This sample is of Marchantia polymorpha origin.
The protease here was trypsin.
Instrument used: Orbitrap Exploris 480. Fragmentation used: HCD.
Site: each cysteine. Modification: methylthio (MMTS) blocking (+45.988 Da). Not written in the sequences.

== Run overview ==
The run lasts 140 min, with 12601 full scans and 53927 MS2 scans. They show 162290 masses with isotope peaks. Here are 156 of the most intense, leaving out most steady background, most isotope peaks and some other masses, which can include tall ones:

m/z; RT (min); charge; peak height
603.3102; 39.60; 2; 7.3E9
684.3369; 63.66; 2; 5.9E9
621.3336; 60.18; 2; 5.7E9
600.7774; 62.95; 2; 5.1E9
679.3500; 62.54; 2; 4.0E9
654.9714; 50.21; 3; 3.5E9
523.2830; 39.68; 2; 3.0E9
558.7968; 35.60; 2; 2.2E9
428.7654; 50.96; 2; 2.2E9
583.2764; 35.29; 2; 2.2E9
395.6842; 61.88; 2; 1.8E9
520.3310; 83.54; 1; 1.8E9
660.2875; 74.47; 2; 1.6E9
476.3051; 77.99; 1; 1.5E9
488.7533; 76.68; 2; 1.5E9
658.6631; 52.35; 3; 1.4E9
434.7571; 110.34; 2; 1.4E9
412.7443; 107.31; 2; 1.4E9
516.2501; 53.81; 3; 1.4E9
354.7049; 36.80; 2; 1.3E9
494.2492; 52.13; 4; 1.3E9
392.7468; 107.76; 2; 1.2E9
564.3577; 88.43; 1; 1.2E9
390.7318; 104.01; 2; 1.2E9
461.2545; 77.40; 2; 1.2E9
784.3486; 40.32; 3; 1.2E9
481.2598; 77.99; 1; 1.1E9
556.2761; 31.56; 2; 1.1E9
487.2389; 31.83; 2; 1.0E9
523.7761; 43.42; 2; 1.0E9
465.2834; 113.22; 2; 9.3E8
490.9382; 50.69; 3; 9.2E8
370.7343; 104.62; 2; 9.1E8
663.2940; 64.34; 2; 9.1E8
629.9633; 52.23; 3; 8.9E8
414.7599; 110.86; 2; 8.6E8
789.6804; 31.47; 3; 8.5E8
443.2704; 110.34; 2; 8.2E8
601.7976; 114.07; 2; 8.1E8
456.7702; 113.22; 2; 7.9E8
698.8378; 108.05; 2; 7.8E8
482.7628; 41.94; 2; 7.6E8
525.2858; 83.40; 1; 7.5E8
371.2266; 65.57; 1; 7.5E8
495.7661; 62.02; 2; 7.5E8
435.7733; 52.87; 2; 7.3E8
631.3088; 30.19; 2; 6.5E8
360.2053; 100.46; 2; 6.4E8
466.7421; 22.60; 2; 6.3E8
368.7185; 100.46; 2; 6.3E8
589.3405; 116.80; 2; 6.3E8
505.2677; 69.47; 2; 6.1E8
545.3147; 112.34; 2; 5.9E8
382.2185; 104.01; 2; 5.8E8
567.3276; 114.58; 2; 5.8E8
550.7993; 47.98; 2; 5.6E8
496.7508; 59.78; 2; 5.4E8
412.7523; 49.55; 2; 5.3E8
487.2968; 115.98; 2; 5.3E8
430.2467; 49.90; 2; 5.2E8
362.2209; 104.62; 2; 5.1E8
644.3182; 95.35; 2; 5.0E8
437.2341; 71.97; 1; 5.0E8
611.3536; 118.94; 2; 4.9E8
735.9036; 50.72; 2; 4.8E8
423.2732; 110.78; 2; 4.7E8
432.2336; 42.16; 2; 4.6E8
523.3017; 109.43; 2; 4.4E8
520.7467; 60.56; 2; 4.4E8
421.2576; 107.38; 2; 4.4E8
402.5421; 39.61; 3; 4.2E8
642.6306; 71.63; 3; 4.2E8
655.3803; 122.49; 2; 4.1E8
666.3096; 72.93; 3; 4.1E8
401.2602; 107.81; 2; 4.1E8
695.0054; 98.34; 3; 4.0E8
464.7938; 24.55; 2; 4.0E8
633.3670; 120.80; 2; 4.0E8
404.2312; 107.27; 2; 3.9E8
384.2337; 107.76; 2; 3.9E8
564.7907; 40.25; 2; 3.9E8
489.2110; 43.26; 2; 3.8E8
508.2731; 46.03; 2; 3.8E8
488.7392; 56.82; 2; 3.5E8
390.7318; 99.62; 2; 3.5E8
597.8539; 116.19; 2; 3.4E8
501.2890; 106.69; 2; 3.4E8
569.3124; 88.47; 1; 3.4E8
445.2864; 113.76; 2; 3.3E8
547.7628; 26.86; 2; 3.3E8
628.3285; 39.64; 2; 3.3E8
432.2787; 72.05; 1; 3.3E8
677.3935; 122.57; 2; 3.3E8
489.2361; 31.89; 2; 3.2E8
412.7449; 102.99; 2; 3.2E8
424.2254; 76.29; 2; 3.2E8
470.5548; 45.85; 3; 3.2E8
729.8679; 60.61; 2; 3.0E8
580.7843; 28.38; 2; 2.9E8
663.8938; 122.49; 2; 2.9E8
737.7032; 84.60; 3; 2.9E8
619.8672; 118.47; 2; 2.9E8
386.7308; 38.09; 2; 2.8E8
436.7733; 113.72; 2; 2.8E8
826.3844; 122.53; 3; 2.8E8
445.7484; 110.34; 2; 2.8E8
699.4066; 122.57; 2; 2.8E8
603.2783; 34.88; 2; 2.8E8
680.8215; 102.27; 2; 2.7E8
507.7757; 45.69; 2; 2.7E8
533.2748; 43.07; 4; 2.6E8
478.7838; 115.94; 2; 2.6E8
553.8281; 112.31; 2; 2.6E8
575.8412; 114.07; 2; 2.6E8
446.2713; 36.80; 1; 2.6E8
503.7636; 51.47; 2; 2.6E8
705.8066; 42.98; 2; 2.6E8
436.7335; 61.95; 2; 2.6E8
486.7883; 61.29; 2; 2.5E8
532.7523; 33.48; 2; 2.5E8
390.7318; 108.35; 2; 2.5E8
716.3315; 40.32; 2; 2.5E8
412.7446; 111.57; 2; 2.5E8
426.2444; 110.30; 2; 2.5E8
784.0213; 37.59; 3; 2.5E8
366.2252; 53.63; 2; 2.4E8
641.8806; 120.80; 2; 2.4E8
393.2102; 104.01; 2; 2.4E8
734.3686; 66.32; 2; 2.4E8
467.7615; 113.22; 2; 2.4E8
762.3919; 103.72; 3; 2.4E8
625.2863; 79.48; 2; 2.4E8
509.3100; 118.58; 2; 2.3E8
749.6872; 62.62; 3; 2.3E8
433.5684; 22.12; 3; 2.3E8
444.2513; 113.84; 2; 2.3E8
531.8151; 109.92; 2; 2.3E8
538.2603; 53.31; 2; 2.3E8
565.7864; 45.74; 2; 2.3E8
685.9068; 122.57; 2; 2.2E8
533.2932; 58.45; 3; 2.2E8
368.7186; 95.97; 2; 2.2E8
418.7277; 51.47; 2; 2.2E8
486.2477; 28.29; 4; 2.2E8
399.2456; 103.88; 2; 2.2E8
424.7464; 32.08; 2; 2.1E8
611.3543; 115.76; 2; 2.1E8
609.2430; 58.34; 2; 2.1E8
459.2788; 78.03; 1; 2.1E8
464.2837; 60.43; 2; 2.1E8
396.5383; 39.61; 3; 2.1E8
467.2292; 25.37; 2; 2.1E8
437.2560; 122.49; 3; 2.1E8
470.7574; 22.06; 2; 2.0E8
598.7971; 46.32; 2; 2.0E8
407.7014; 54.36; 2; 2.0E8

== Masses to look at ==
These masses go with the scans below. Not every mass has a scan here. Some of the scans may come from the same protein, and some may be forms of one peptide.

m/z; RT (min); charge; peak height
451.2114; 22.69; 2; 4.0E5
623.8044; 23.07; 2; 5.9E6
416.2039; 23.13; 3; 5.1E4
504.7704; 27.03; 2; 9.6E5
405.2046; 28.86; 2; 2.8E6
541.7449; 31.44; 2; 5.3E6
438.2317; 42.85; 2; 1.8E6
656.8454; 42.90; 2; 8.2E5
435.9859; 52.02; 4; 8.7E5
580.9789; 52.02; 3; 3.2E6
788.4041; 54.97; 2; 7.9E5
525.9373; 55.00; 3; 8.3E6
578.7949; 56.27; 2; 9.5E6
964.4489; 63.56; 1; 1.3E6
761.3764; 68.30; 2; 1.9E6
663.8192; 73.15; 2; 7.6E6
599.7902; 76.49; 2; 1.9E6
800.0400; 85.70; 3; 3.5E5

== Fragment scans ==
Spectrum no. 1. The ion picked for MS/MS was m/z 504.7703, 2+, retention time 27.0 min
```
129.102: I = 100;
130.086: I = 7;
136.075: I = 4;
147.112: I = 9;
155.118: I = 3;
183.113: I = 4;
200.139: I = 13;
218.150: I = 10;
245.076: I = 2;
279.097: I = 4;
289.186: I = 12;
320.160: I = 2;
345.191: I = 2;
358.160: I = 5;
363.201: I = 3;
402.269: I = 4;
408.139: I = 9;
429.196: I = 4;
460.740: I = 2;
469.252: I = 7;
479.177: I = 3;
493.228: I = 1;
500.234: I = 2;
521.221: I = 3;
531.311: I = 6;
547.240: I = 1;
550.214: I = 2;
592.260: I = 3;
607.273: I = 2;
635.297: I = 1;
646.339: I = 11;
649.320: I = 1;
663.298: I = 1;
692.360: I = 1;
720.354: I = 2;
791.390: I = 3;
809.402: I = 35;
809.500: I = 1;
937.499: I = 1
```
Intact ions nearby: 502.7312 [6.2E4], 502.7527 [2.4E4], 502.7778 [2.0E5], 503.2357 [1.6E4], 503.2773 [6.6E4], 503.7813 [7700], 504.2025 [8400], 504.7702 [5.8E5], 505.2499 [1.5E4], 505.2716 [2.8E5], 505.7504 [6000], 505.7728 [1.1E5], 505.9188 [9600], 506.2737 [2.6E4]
Annotated peaks: 129.102 -> y1-H2O, 130.086 -> y1-NH3, 136.075 -> immonium Y, 147.112 -> y1, 183.113 -> b2-NH3, 200.139 -> b2, 218.150 -> y2, 245.076 -> int(DE), 279.097 -> int(YD), 289.186 -> y3, 345.191 -> b3-H2O, 358.160 -> int(DEI), 363.201 -> b3, 402.269 -> y4, 408.139 -> int(YDE), 429.196 -> int(DEIA), 460.740 -> y8-NH3 2+, 469.252 -> y8 2+, 521.221 -> int(YDEI), 531.311 -> y5, 607.273 -> b5, 646.339 -> y6, 692.360 -> a6, 720.354 -> b6, 791.390 -> b7, 809.402 -> y7, 937.499 -> y8
Sequence: AKYDEIAAK
Certainty: secure
From: Eukaryotic translation initiation factor 3 subunit A (Mp_4g02610, A0AAF6B5K3)

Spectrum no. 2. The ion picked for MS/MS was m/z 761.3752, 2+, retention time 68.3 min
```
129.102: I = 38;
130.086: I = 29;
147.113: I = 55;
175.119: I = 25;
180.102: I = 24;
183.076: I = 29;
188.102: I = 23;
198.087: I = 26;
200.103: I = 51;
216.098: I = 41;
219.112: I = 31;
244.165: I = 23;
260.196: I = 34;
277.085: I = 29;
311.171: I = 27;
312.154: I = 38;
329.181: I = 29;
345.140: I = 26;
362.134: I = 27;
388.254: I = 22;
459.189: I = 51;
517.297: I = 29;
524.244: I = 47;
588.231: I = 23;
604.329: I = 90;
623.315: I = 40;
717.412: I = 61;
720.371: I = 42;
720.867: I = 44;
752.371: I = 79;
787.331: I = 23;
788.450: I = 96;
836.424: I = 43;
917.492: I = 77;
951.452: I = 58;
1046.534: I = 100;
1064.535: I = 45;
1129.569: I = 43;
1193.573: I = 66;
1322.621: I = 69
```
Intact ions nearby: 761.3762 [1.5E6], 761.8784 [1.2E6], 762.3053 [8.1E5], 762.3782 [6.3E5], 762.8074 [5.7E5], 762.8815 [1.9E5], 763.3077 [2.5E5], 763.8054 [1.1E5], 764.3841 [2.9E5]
Annotated peaks: 129.102 -> y1-H2O, 130.086 -> y1-NH3, 147.113 -> y1, 188.102 -> a2, 198.087 -> b2-H2O, 216.098 -> b2, 260.196 -> y2, 277.085 -> int(M[Oxidation]E), 311.171 -> b3-H2O, 312.154 -> b3-NH3, 329.181 -> b3, 345.140 -> int(SEQ), 388.254 -> y3, 459.189 -> b4-NH3, 517.297 -> y4, 588.231 -> b5-NH3, 604.329 -> y5, 717.412 -> y6, 752.371 -> precursor-H2O 2+, 787.331 -> b7-H2O, 788.450 -> y7, 917.492 -> y8, 1046.534 -> y9, 1129.569 -> y10-CH4SO, 1193.573 -> y10
Sequence: QSLM[Oxidation]EEALSEQIK
Certainty: secure
From: Eukaryotic translation initiation factor 3 subunit A (Mp_4g02610, A0AAF6B5K3)

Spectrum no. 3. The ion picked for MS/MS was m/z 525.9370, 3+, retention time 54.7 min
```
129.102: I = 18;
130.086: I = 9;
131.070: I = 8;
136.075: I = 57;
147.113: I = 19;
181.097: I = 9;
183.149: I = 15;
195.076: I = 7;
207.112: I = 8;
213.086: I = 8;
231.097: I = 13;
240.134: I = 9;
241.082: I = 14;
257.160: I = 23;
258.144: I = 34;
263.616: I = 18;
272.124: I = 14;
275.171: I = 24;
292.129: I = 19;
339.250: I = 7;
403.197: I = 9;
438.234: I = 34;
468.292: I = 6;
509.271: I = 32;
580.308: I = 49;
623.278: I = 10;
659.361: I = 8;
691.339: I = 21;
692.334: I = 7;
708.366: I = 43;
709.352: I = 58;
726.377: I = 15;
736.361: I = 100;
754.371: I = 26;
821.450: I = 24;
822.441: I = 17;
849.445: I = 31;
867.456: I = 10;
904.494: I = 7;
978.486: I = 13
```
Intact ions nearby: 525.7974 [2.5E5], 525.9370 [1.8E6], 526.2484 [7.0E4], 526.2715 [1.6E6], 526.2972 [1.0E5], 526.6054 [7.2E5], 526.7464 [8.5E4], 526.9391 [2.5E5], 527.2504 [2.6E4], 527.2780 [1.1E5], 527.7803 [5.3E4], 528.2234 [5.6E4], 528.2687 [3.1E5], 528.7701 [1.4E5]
Annotated peaks: 129.102 -> y1-H2O, 130.086 -> y1-NH3, 136.075 -> immonium Y, 147.113 -> y1, 231.097 -> a2, 241.082 -> b2-H2O, 257.160 -> y2-H2O, 258.144 -> y2-NH3, 263.616 -> b4-H2O 2+, 272.124 -> int(EAA), 275.171 -> y2, 292.129 -> int(YQ), 438.234 -> y3, 509.271 -> y4, 580.308 -> y5, 623.278 -> b5-H2O, 659.361 -> y11 2+, 691.339 -> y6-H2O, 709.352 -> y6, 726.377 -> a6, 736.361 -> b6-H2O, 754.371 -> b6, 822.441 -> y7, 849.445 -> b7-H2O, 867.456 -> b7, 978.486 -> b8-H2O
Sequence: EEERPLIEAAYQK
Certainty: secure
From: Eukaryotic translation initiation factor 3 subunit A (Mp_4g02610, A0AAF6B5K3)

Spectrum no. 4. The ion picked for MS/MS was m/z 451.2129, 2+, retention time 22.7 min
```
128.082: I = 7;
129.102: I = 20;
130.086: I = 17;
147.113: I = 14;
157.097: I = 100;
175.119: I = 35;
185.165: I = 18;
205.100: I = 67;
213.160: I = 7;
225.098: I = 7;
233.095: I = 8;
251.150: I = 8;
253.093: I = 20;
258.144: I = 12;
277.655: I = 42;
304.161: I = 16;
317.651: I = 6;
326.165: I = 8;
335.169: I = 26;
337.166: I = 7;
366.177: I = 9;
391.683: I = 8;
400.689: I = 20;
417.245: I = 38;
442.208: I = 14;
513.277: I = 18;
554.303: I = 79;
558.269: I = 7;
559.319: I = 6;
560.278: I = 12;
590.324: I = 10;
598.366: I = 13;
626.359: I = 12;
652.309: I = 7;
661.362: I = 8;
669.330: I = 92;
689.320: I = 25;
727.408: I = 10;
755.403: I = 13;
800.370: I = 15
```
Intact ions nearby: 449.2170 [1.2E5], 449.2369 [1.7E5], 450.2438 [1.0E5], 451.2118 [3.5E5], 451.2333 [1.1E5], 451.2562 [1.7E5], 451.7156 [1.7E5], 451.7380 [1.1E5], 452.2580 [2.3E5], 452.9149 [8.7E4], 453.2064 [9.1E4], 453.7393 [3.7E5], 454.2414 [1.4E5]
Annotated peaks: 175.119 -> y1, 205.100 -> a2, 225.098 -> int(DH-CO), 233.095 -> b2, 251.150 -> int(HL), 253.093 -> int(DH), 277.655 -> y4 2+, 304.161 -> y2, 326.165 -> y5-H2O 2+, 335.169 -> y5 2+, 366.177 -> int(DHL), 391.683 -> y6-H2O 2+, 400.689 -> y6 2+, 417.245 -> y3, 442.208 -> precursor-H2O 2+, 554.303 -> y4, 652.309 -> y5-NH3, 669.330 -> y5, 800.370 -> y6
Sequence: TMDHLER
Certainty: secure
From: Eukaryotic translation initiation factor 3 subunit A (Mp_4g02610, A0AAF6B5K3)

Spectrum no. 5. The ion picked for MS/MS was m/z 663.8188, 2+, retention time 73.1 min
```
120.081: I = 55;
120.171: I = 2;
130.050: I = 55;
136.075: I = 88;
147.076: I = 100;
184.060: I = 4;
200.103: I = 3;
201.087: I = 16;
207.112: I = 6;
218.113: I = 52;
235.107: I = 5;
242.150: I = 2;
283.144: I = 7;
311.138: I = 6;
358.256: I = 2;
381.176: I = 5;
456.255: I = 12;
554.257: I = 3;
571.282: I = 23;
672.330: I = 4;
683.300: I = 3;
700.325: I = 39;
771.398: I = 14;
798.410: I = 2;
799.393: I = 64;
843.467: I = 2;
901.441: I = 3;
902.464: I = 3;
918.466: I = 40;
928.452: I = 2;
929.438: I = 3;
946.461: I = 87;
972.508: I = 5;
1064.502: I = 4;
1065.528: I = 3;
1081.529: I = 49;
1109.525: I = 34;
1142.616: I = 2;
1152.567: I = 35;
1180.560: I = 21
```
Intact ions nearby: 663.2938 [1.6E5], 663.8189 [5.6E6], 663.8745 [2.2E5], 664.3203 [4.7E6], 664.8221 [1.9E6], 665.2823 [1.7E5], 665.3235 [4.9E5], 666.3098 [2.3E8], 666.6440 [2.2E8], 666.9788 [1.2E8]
Annotated peaks: 120.081 -> immonium F, 130.050 -> y1-NH3, 136.075 -> immonium Y, 147.076 -> y1, 200.103 -> y2-H2O, 201.087 -> y2-NH3, 207.112 -> int(YA-CO), 218.113 -> y2, 235.107 -> int(YA), 283.144 -> int(FY-CO), 311.138 -> int(FY), 381.176 -> y3, 456.255 -> b4, 554.257 -> b5-NH3, 571.282 -> b5, 672.330 -> a6, 683.300 -> b6-NH3, 700.325 -> b6, 771.398 -> a7, 799.393 -> b7, 918.466 -> a8, 928.452 -> b8-H2O, 929.438 -> b8-NH3, 946.461 -> b8, 1081.529 -> a9, 1109.525 -> b9, 1152.567 -> a10, 1180.560 -> b10
Sequence: RLADDEVFYAQ
Certainty: secure
From: Eukaryotic translation initiation factor 3 subunit A (Mp_4g02610, A0AAF6B5K3)

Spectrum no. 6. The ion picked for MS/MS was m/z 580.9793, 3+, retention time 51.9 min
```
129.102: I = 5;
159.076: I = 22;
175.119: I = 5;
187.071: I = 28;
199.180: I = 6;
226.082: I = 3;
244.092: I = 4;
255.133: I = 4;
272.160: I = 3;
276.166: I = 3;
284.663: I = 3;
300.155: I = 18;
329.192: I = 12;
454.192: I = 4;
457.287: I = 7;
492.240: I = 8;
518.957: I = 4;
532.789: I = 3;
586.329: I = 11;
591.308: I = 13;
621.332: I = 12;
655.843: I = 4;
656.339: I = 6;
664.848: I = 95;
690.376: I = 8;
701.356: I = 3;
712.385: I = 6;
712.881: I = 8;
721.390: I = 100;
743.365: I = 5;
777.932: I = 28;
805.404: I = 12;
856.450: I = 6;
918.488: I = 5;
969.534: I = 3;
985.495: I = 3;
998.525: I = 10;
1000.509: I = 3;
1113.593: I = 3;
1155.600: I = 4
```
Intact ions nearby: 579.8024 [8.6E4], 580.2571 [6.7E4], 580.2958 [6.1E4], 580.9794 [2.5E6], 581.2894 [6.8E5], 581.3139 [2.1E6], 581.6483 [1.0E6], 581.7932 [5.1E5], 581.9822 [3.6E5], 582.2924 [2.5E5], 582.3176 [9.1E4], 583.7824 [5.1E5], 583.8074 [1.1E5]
Annotated peaks: 159.076 -> a2, 175.119 -> y1, 187.071 -> b2, 272.160 -> a3, 284.663 -> y5-H2O 2+, 300.155 -> b3, 329.192 -> y3, 457.287 -> y4, 518.957 -> y14 3+, 586.329 -> y5, 621.332 -> y11 2+, 655.843 -> y12-H2O 2+, 656.339 -> y12-NH3 2+, 664.848 -> y12 2+, 701.356 -> y6, 712.385 -> y13-H2O 2+, 712.881 -> y13-NH3 2+, 721.390 -> y13 2+, 777.932 -> y14 2+, 998.525 -> y9, 1155.600 -> b11
Sequence: DALLSSRPSLDEKPGR
Certainty: secure
From: Eukaryotic translation initiation factor 3 subunit A (Mp_4g02610, A0AAF6B5K3)
Likely co-fragmented peptide: ENLDVVSETR, charge 2, m/z 581.29; its peaks: 244.092 -> b2, 276.166 -> y2, 492.240 -> y4, 591.308 -> y5, 690.376 -> y6, 805.404 -> y7, 918.488 -> y8

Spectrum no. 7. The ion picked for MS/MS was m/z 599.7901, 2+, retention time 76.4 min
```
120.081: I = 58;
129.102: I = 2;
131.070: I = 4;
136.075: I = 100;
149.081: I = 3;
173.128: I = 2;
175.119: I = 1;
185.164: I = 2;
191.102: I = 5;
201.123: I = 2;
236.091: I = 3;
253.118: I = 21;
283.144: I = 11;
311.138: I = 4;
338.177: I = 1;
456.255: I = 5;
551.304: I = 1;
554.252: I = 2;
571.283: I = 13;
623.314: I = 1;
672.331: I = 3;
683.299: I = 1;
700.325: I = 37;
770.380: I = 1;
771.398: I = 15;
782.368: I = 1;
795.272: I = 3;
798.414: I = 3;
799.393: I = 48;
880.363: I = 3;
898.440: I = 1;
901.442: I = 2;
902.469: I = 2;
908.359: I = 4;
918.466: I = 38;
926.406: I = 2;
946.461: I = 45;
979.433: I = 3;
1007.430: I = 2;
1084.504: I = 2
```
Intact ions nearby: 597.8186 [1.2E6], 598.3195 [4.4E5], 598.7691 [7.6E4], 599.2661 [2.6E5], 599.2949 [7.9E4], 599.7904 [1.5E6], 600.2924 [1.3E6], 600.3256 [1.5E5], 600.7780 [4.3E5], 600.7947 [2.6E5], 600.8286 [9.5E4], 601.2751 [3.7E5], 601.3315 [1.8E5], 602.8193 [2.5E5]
Against scan 5, the neutral mass is about 128.06 Da lighter. Recurring here: scan 5's b4, b5, b6, b7 and b8. Moved by the same mass: that scan's y3 to 253.118 (y2 here).
Annotated peaks: 120.081 -> immonium F, 136.075 -> immonium Y, 253.118 -> y2, 283.144 -> int(FY-CO), 311.138 -> int(FY), 456.255 -> b4, 554.252 -> b5-NH3, 571.283 -> b5, 672.331 -> a6, 683.299 -> b6-NH3, 700.325 -> b6, 771.398 -> a7, 782.368 -> b7-NH3, 799.393 -> b7, 918.466 -> a8, 946.461 -> b8
Sequence: RLADDEVFYA
Certainty: secure
From: Eukaryotic translation initiation factor 3 subunit A (Mp_4g02610, A0AAF6B5K3)

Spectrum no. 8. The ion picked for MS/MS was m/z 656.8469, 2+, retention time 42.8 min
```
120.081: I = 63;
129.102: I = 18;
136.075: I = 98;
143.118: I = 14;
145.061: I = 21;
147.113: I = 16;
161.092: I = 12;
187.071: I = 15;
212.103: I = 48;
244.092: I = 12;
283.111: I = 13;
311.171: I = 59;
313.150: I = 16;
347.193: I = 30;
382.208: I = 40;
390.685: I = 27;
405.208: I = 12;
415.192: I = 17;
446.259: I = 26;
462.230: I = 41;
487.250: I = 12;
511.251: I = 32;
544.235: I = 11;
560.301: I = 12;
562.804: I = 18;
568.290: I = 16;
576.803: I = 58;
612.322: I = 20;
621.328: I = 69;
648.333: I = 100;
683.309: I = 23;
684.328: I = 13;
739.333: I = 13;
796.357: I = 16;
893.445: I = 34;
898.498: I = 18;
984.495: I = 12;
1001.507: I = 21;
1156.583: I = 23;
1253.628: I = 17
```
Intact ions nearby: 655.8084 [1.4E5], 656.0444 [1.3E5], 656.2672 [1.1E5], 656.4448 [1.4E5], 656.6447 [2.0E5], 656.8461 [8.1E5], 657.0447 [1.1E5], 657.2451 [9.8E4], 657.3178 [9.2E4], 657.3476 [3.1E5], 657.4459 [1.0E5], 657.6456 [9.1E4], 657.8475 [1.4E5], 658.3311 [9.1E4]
Annotated peaks: 161.092 -> y2, 390.685 -> b6-NH3 2+, 415.192 -> b3, 544.235 -> b4, 568.290 -> b9-NH3 2+, 576.803 -> b9 2+, 612.322 -> b10 2+, 648.333 -> precursor-NH3 2+, 683.309 -> b5-NH3, 893.445 -> b7-NH3, 898.498 -> y8, 1156.583 -> y10
Sequence: REEERPLIEAA
Certainty: secure
From: Eukaryotic translation initiation factor 3 subunit A (Mp_4g02610, A0AAF6B5K3)

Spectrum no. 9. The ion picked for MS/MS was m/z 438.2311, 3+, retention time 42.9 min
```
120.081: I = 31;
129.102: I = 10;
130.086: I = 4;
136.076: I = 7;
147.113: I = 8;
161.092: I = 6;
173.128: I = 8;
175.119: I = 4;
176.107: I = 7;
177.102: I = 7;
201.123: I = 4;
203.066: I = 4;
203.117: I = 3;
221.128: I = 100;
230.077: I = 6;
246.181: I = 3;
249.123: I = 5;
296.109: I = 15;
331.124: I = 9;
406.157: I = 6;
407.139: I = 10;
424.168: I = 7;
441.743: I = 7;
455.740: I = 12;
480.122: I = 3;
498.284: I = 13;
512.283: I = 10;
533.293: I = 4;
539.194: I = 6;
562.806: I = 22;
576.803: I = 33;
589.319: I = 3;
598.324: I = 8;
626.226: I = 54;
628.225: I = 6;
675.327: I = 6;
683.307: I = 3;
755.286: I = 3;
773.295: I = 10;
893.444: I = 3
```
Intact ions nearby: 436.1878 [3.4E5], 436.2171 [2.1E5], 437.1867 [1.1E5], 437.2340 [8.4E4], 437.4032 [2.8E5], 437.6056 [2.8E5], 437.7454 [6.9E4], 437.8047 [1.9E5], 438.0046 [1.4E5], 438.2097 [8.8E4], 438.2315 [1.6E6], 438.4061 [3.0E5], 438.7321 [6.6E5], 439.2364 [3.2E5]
Annotated peaks: 161.092 -> y2, 455.740 -> b7 2+, 498.284 -> y5-H2O, 512.283 -> b8 2+, 576.803 -> b9 2+, 683.307 -> b5-NH3, 893.444 -> b7-NH3
Sequence: REEERPLIEAA
Certainty: favoured
From: Eukaryotic translation initiation factor 3 subunit A (Mp_4g02610, A0AAF6B5K3), if the peptide is right

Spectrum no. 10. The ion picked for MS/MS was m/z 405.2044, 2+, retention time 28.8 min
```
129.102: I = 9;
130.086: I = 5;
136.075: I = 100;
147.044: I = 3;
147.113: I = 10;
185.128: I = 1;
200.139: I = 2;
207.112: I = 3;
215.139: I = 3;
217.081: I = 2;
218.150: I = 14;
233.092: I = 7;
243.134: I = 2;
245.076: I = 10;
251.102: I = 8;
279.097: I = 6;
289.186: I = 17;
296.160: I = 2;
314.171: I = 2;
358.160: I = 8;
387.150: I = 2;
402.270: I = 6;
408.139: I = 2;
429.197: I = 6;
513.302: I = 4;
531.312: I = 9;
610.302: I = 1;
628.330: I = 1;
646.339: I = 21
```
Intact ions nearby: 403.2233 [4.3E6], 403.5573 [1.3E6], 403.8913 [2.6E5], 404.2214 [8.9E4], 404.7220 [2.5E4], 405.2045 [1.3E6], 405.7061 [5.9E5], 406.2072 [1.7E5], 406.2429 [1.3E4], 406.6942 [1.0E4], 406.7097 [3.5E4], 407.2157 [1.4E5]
Compared with scan 1, the neutral mass is about 199.13 Da lighter. Shared peaks include scan 1's y1, y2, y3, y4, y5 and y6. Moved by the same mass: that scan's b5 to 408.139 (b3 here).
Annotated peaks: 129.102 -> y1-H2O, 130.086 -> y1-NH3, 136.075 -> immonium Y, 147.113 -> y1, 185.128 -> int(IA), 200.139 -> y2-H2O, 215.139 -> int(EI-CO), 217.081 -> int(DE-CO), 218.150 -> y2, 243.134 -> int(EI), 245.076 -> int(DE), 251.102 -> a2, 279.097 -> b2, 289.186 -> y3, 296.160 -> int(EIA-H2O), 314.171 -> int(EIA), 358.160 -> int(DEI), 402.270 -> y4, 408.139 -> b3, 429.197 -> int(DEIA), 513.302 -> y5-H2O, 531.312 -> y5, 628.330 -> y6-H2O, 646.339 -> y6
Sequence: YDEIAAK
Certainty: secure
From: Eukaryotic translation initiation factor 3 subunit A (Mp_4g02610, A0AAF6B5K3)

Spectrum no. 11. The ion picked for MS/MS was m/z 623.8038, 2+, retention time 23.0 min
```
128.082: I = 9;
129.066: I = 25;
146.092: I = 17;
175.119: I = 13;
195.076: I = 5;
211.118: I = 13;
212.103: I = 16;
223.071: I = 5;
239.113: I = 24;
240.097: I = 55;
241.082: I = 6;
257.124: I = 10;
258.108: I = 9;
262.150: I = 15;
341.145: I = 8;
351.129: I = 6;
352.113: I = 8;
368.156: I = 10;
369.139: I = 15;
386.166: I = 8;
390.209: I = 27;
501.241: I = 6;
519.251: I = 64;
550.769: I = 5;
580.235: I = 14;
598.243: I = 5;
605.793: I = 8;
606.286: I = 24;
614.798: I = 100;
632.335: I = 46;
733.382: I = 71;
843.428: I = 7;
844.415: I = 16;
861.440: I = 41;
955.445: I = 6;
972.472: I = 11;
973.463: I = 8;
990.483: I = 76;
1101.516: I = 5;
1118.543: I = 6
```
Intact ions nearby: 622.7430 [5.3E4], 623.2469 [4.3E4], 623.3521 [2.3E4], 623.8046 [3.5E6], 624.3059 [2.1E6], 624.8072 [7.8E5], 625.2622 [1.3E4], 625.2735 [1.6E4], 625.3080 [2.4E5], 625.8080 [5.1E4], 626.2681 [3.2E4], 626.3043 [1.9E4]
Annotated peaks: 175.119 -> y1, 239.113 -> b2-H2O, 240.097 -> b2-NH3, 257.124 -> b2, 258.108 -> int(QE), 262.150 -> y2, 368.156 -> b3-H2O, 369.139 -> b3-NH3, 386.166 -> b3, 390.209 -> y3, 501.241 -> y4-H2O, 519.251 -> y4, 550.769 -> y9-H2O 2+, 598.243 -> b5-NH3, 614.798 -> precursor-H2O 2+, 632.335 -> y5, 733.382 -> y6, 843.428 -> y7-H2O, 844.415 -> y7-NH3, 861.440 -> y7, 972.472 -> y8-H2O, 973.463 -> y8-NH3, 990.483 -> y8, 1101.516 -> y9-NH3, 1118.543 -> y9
Sequence: QQEQTIEQSR
Certainty: secure
From: Eukaryotic translation initiation factor 3 subunit A (Mp_4g02610, A0AAF6B5K3)

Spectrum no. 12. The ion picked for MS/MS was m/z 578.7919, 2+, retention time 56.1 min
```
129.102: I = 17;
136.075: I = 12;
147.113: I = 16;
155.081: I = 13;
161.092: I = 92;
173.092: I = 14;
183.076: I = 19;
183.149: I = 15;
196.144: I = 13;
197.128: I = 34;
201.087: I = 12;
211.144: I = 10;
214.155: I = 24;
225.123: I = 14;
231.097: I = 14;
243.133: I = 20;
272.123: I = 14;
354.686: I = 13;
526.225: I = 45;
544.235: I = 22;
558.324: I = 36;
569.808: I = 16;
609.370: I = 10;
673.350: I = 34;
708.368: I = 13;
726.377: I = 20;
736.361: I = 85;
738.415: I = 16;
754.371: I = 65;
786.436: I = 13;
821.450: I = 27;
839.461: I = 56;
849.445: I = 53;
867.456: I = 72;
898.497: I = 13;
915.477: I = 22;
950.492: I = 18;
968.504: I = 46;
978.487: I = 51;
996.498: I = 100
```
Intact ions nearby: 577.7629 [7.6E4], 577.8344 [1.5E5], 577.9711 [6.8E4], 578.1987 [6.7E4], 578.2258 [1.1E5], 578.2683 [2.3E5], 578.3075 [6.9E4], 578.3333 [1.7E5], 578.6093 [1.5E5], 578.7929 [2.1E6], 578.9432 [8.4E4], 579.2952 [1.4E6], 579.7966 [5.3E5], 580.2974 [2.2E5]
Against scan 3, the neutral mass is about 419.22 Da lighter. Shared peaks include that scan's b6 and b7. Moved by the same mass: scan 3's y5 to 161.092 (y2 here).
Annotated peaks: 161.092 -> y2, 173.092 -> int(EA-CO), 183.076 -> int(EA-H2O), 183.149 -> int(PL-CO), 201.087 -> int(EA), 211.144 -> int(PL), 225.123 -> int(IE-H2O), 231.097 -> a2, 243.133 -> int(IE), 272.123 -> y3-H2O, 526.225 -> b4-H2O, 544.235 -> b4, 726.377 -> a6, 736.361 -> b6-H2O, 754.371 -> b6, 839.461 -> a7, 849.445 -> b7-H2O, 867.456 -> b7, 898.497 -> y8, 968.504 -> a8, 978.487 -> b8-H2O, 996.498 -> b8
Sequence: EEERPLIEAA
Certainty: secure
From: Eukaryotic translation initiation factor 3 subunit A (Mp_4g02610, A0AAF6B5K3)

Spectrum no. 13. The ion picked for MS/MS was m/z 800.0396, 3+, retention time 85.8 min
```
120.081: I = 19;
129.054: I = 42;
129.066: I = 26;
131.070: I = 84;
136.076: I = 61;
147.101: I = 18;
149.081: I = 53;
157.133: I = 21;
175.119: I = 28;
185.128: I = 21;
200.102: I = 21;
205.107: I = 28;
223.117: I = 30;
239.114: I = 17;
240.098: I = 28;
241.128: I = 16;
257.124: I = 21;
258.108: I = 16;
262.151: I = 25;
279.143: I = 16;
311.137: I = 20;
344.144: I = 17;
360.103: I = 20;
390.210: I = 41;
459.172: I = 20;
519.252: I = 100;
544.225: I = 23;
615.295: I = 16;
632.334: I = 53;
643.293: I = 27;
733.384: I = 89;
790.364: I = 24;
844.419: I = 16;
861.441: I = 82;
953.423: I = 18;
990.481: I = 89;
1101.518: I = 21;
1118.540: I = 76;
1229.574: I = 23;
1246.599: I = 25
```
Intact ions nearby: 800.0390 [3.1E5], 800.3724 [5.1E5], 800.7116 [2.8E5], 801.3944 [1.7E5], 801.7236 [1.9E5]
Relative to scan 11, the neutral mass is about 1151.50 Da heavier. Recurring here: that scan's y2, y3, y4, y5, y6, y7, y8 and y9.
Annotated peaks: 120.081 -> immonium F, 136.076 -> immonium Y, 157.133 -> a2, 175.119 -> y1, 185.128 -> b2, 200.102 -> int(AQ), 240.098 -> int(QE-H2O), 257.124 -> int(QQ), 258.108 -> int(QE), 262.151 -> y2, 311.137 -> int(FY), 344.144 -> int(DEV), 360.103 -> int(DDE), 390.210 -> y3, 459.172 -> int(DDEV), 519.252 -> y4, 544.225 -> b5, 615.295 -> y10-NH3 2+, 632.334 -> y5, 643.293 -> b6, 733.384 -> y6, 790.364 -> b7, 844.419 -> y7-NH3, 861.441 -> y7, 953.423 -> b8, 990.481 -> y8, 1101.518 -> y9-NH3, 1118.540 -> y9, 1229.574 -> y10-NH3, 1246.599 -> y10
Sequence: LADDEVFYAQQQEQTIEQSR
Certainty: secure
From: Eukaryotic translation initiation factor 3 subunit A (Mp_4g02610, A0AAF6B5K3)

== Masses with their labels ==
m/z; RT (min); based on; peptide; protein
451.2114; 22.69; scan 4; TMDHLER; Eukaryotic translation initiation factor 3 subunit A (A0AAF6B5K3)
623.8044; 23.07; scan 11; QQEQTIEQSR; Eukaryotic translation initiation factor 3 subunit A (A0AAF6B5K3)
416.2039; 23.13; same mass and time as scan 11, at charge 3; QQEQTIEQSR; Eukaryotic translation initiation factor 3 subunit A (A0AAF6B5K3)
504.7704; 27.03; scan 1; AKYDEIAAK; Eukaryotic translation initiation factor 3 subunit A (A0AAF6B5K3)
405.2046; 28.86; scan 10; YDEIAAK; Eukaryotic translation initiation factor 3 subunit A (A0AAF6B5K3)
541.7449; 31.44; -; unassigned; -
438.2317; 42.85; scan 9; REEERPLIEAA (uncertain); Eukaryotic translation initiation factor 3 subunit A (A0AAF6B5K3), if the peptide is right
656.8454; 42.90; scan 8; REEERPLIEAA; Eukaryotic translation initiation factor 3 subunit A (A0AAF6B5K3)
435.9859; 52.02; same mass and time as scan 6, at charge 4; DALLSSRPSLDEKPGR; Eukaryotic translation initiation factor 3 subunit A (A0AAF6B5K3)
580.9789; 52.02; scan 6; DALLSSRPSLDEKPGR; Eukaryotic translation initiation factor 3 subunit A (A0AAF6B5K3)
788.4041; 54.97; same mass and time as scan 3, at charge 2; EEERPLIEAAYQK; Eukaryotic translation initiation factor 3 subunit A (A0AAF6B5K3)
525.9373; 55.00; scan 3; EEERPLIEAAYQK; Eukaryotic translation initiation factor 3 subunit A (A0AAF6B5K3)
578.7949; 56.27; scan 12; EEERPLIEAA; Eukaryotic translation initiation factor 3 subunit A (A0AAF6B5K3)
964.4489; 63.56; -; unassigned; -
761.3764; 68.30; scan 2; QSLM[Oxidation]EEALSEQIK; Eukaryotic translation initiation factor 3 subunit A (A0AAF6B5K3)
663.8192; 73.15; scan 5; RLADDEVFYAQ; Eukaryotic translation initiation factor 3 subunit A (A0AAF6B5K3)
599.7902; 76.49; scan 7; RLADDEVFYA; Eukaryotic translation initiation factor 3 subunit A (A0AAF6B5K3)
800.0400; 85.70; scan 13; LADDEVFYAQQQEQTIEQSR; Eukaryotic translation initiation factor 3 subunit A (A0AAF6B5K3)

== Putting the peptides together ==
- Scans 1, 2, 3, 4, 5, 6, 7, 8, 10, 11, 12 and 13: 12 peptides of Eukaryotic translation initiation factor 3 subunit A (Mp_4g02610, A0AAF6B5K3). These scans cover residues 663-675, 690-696, 699-733, 834-842 and 859-874 of its 1094 residues. Scan 9 may belong here too.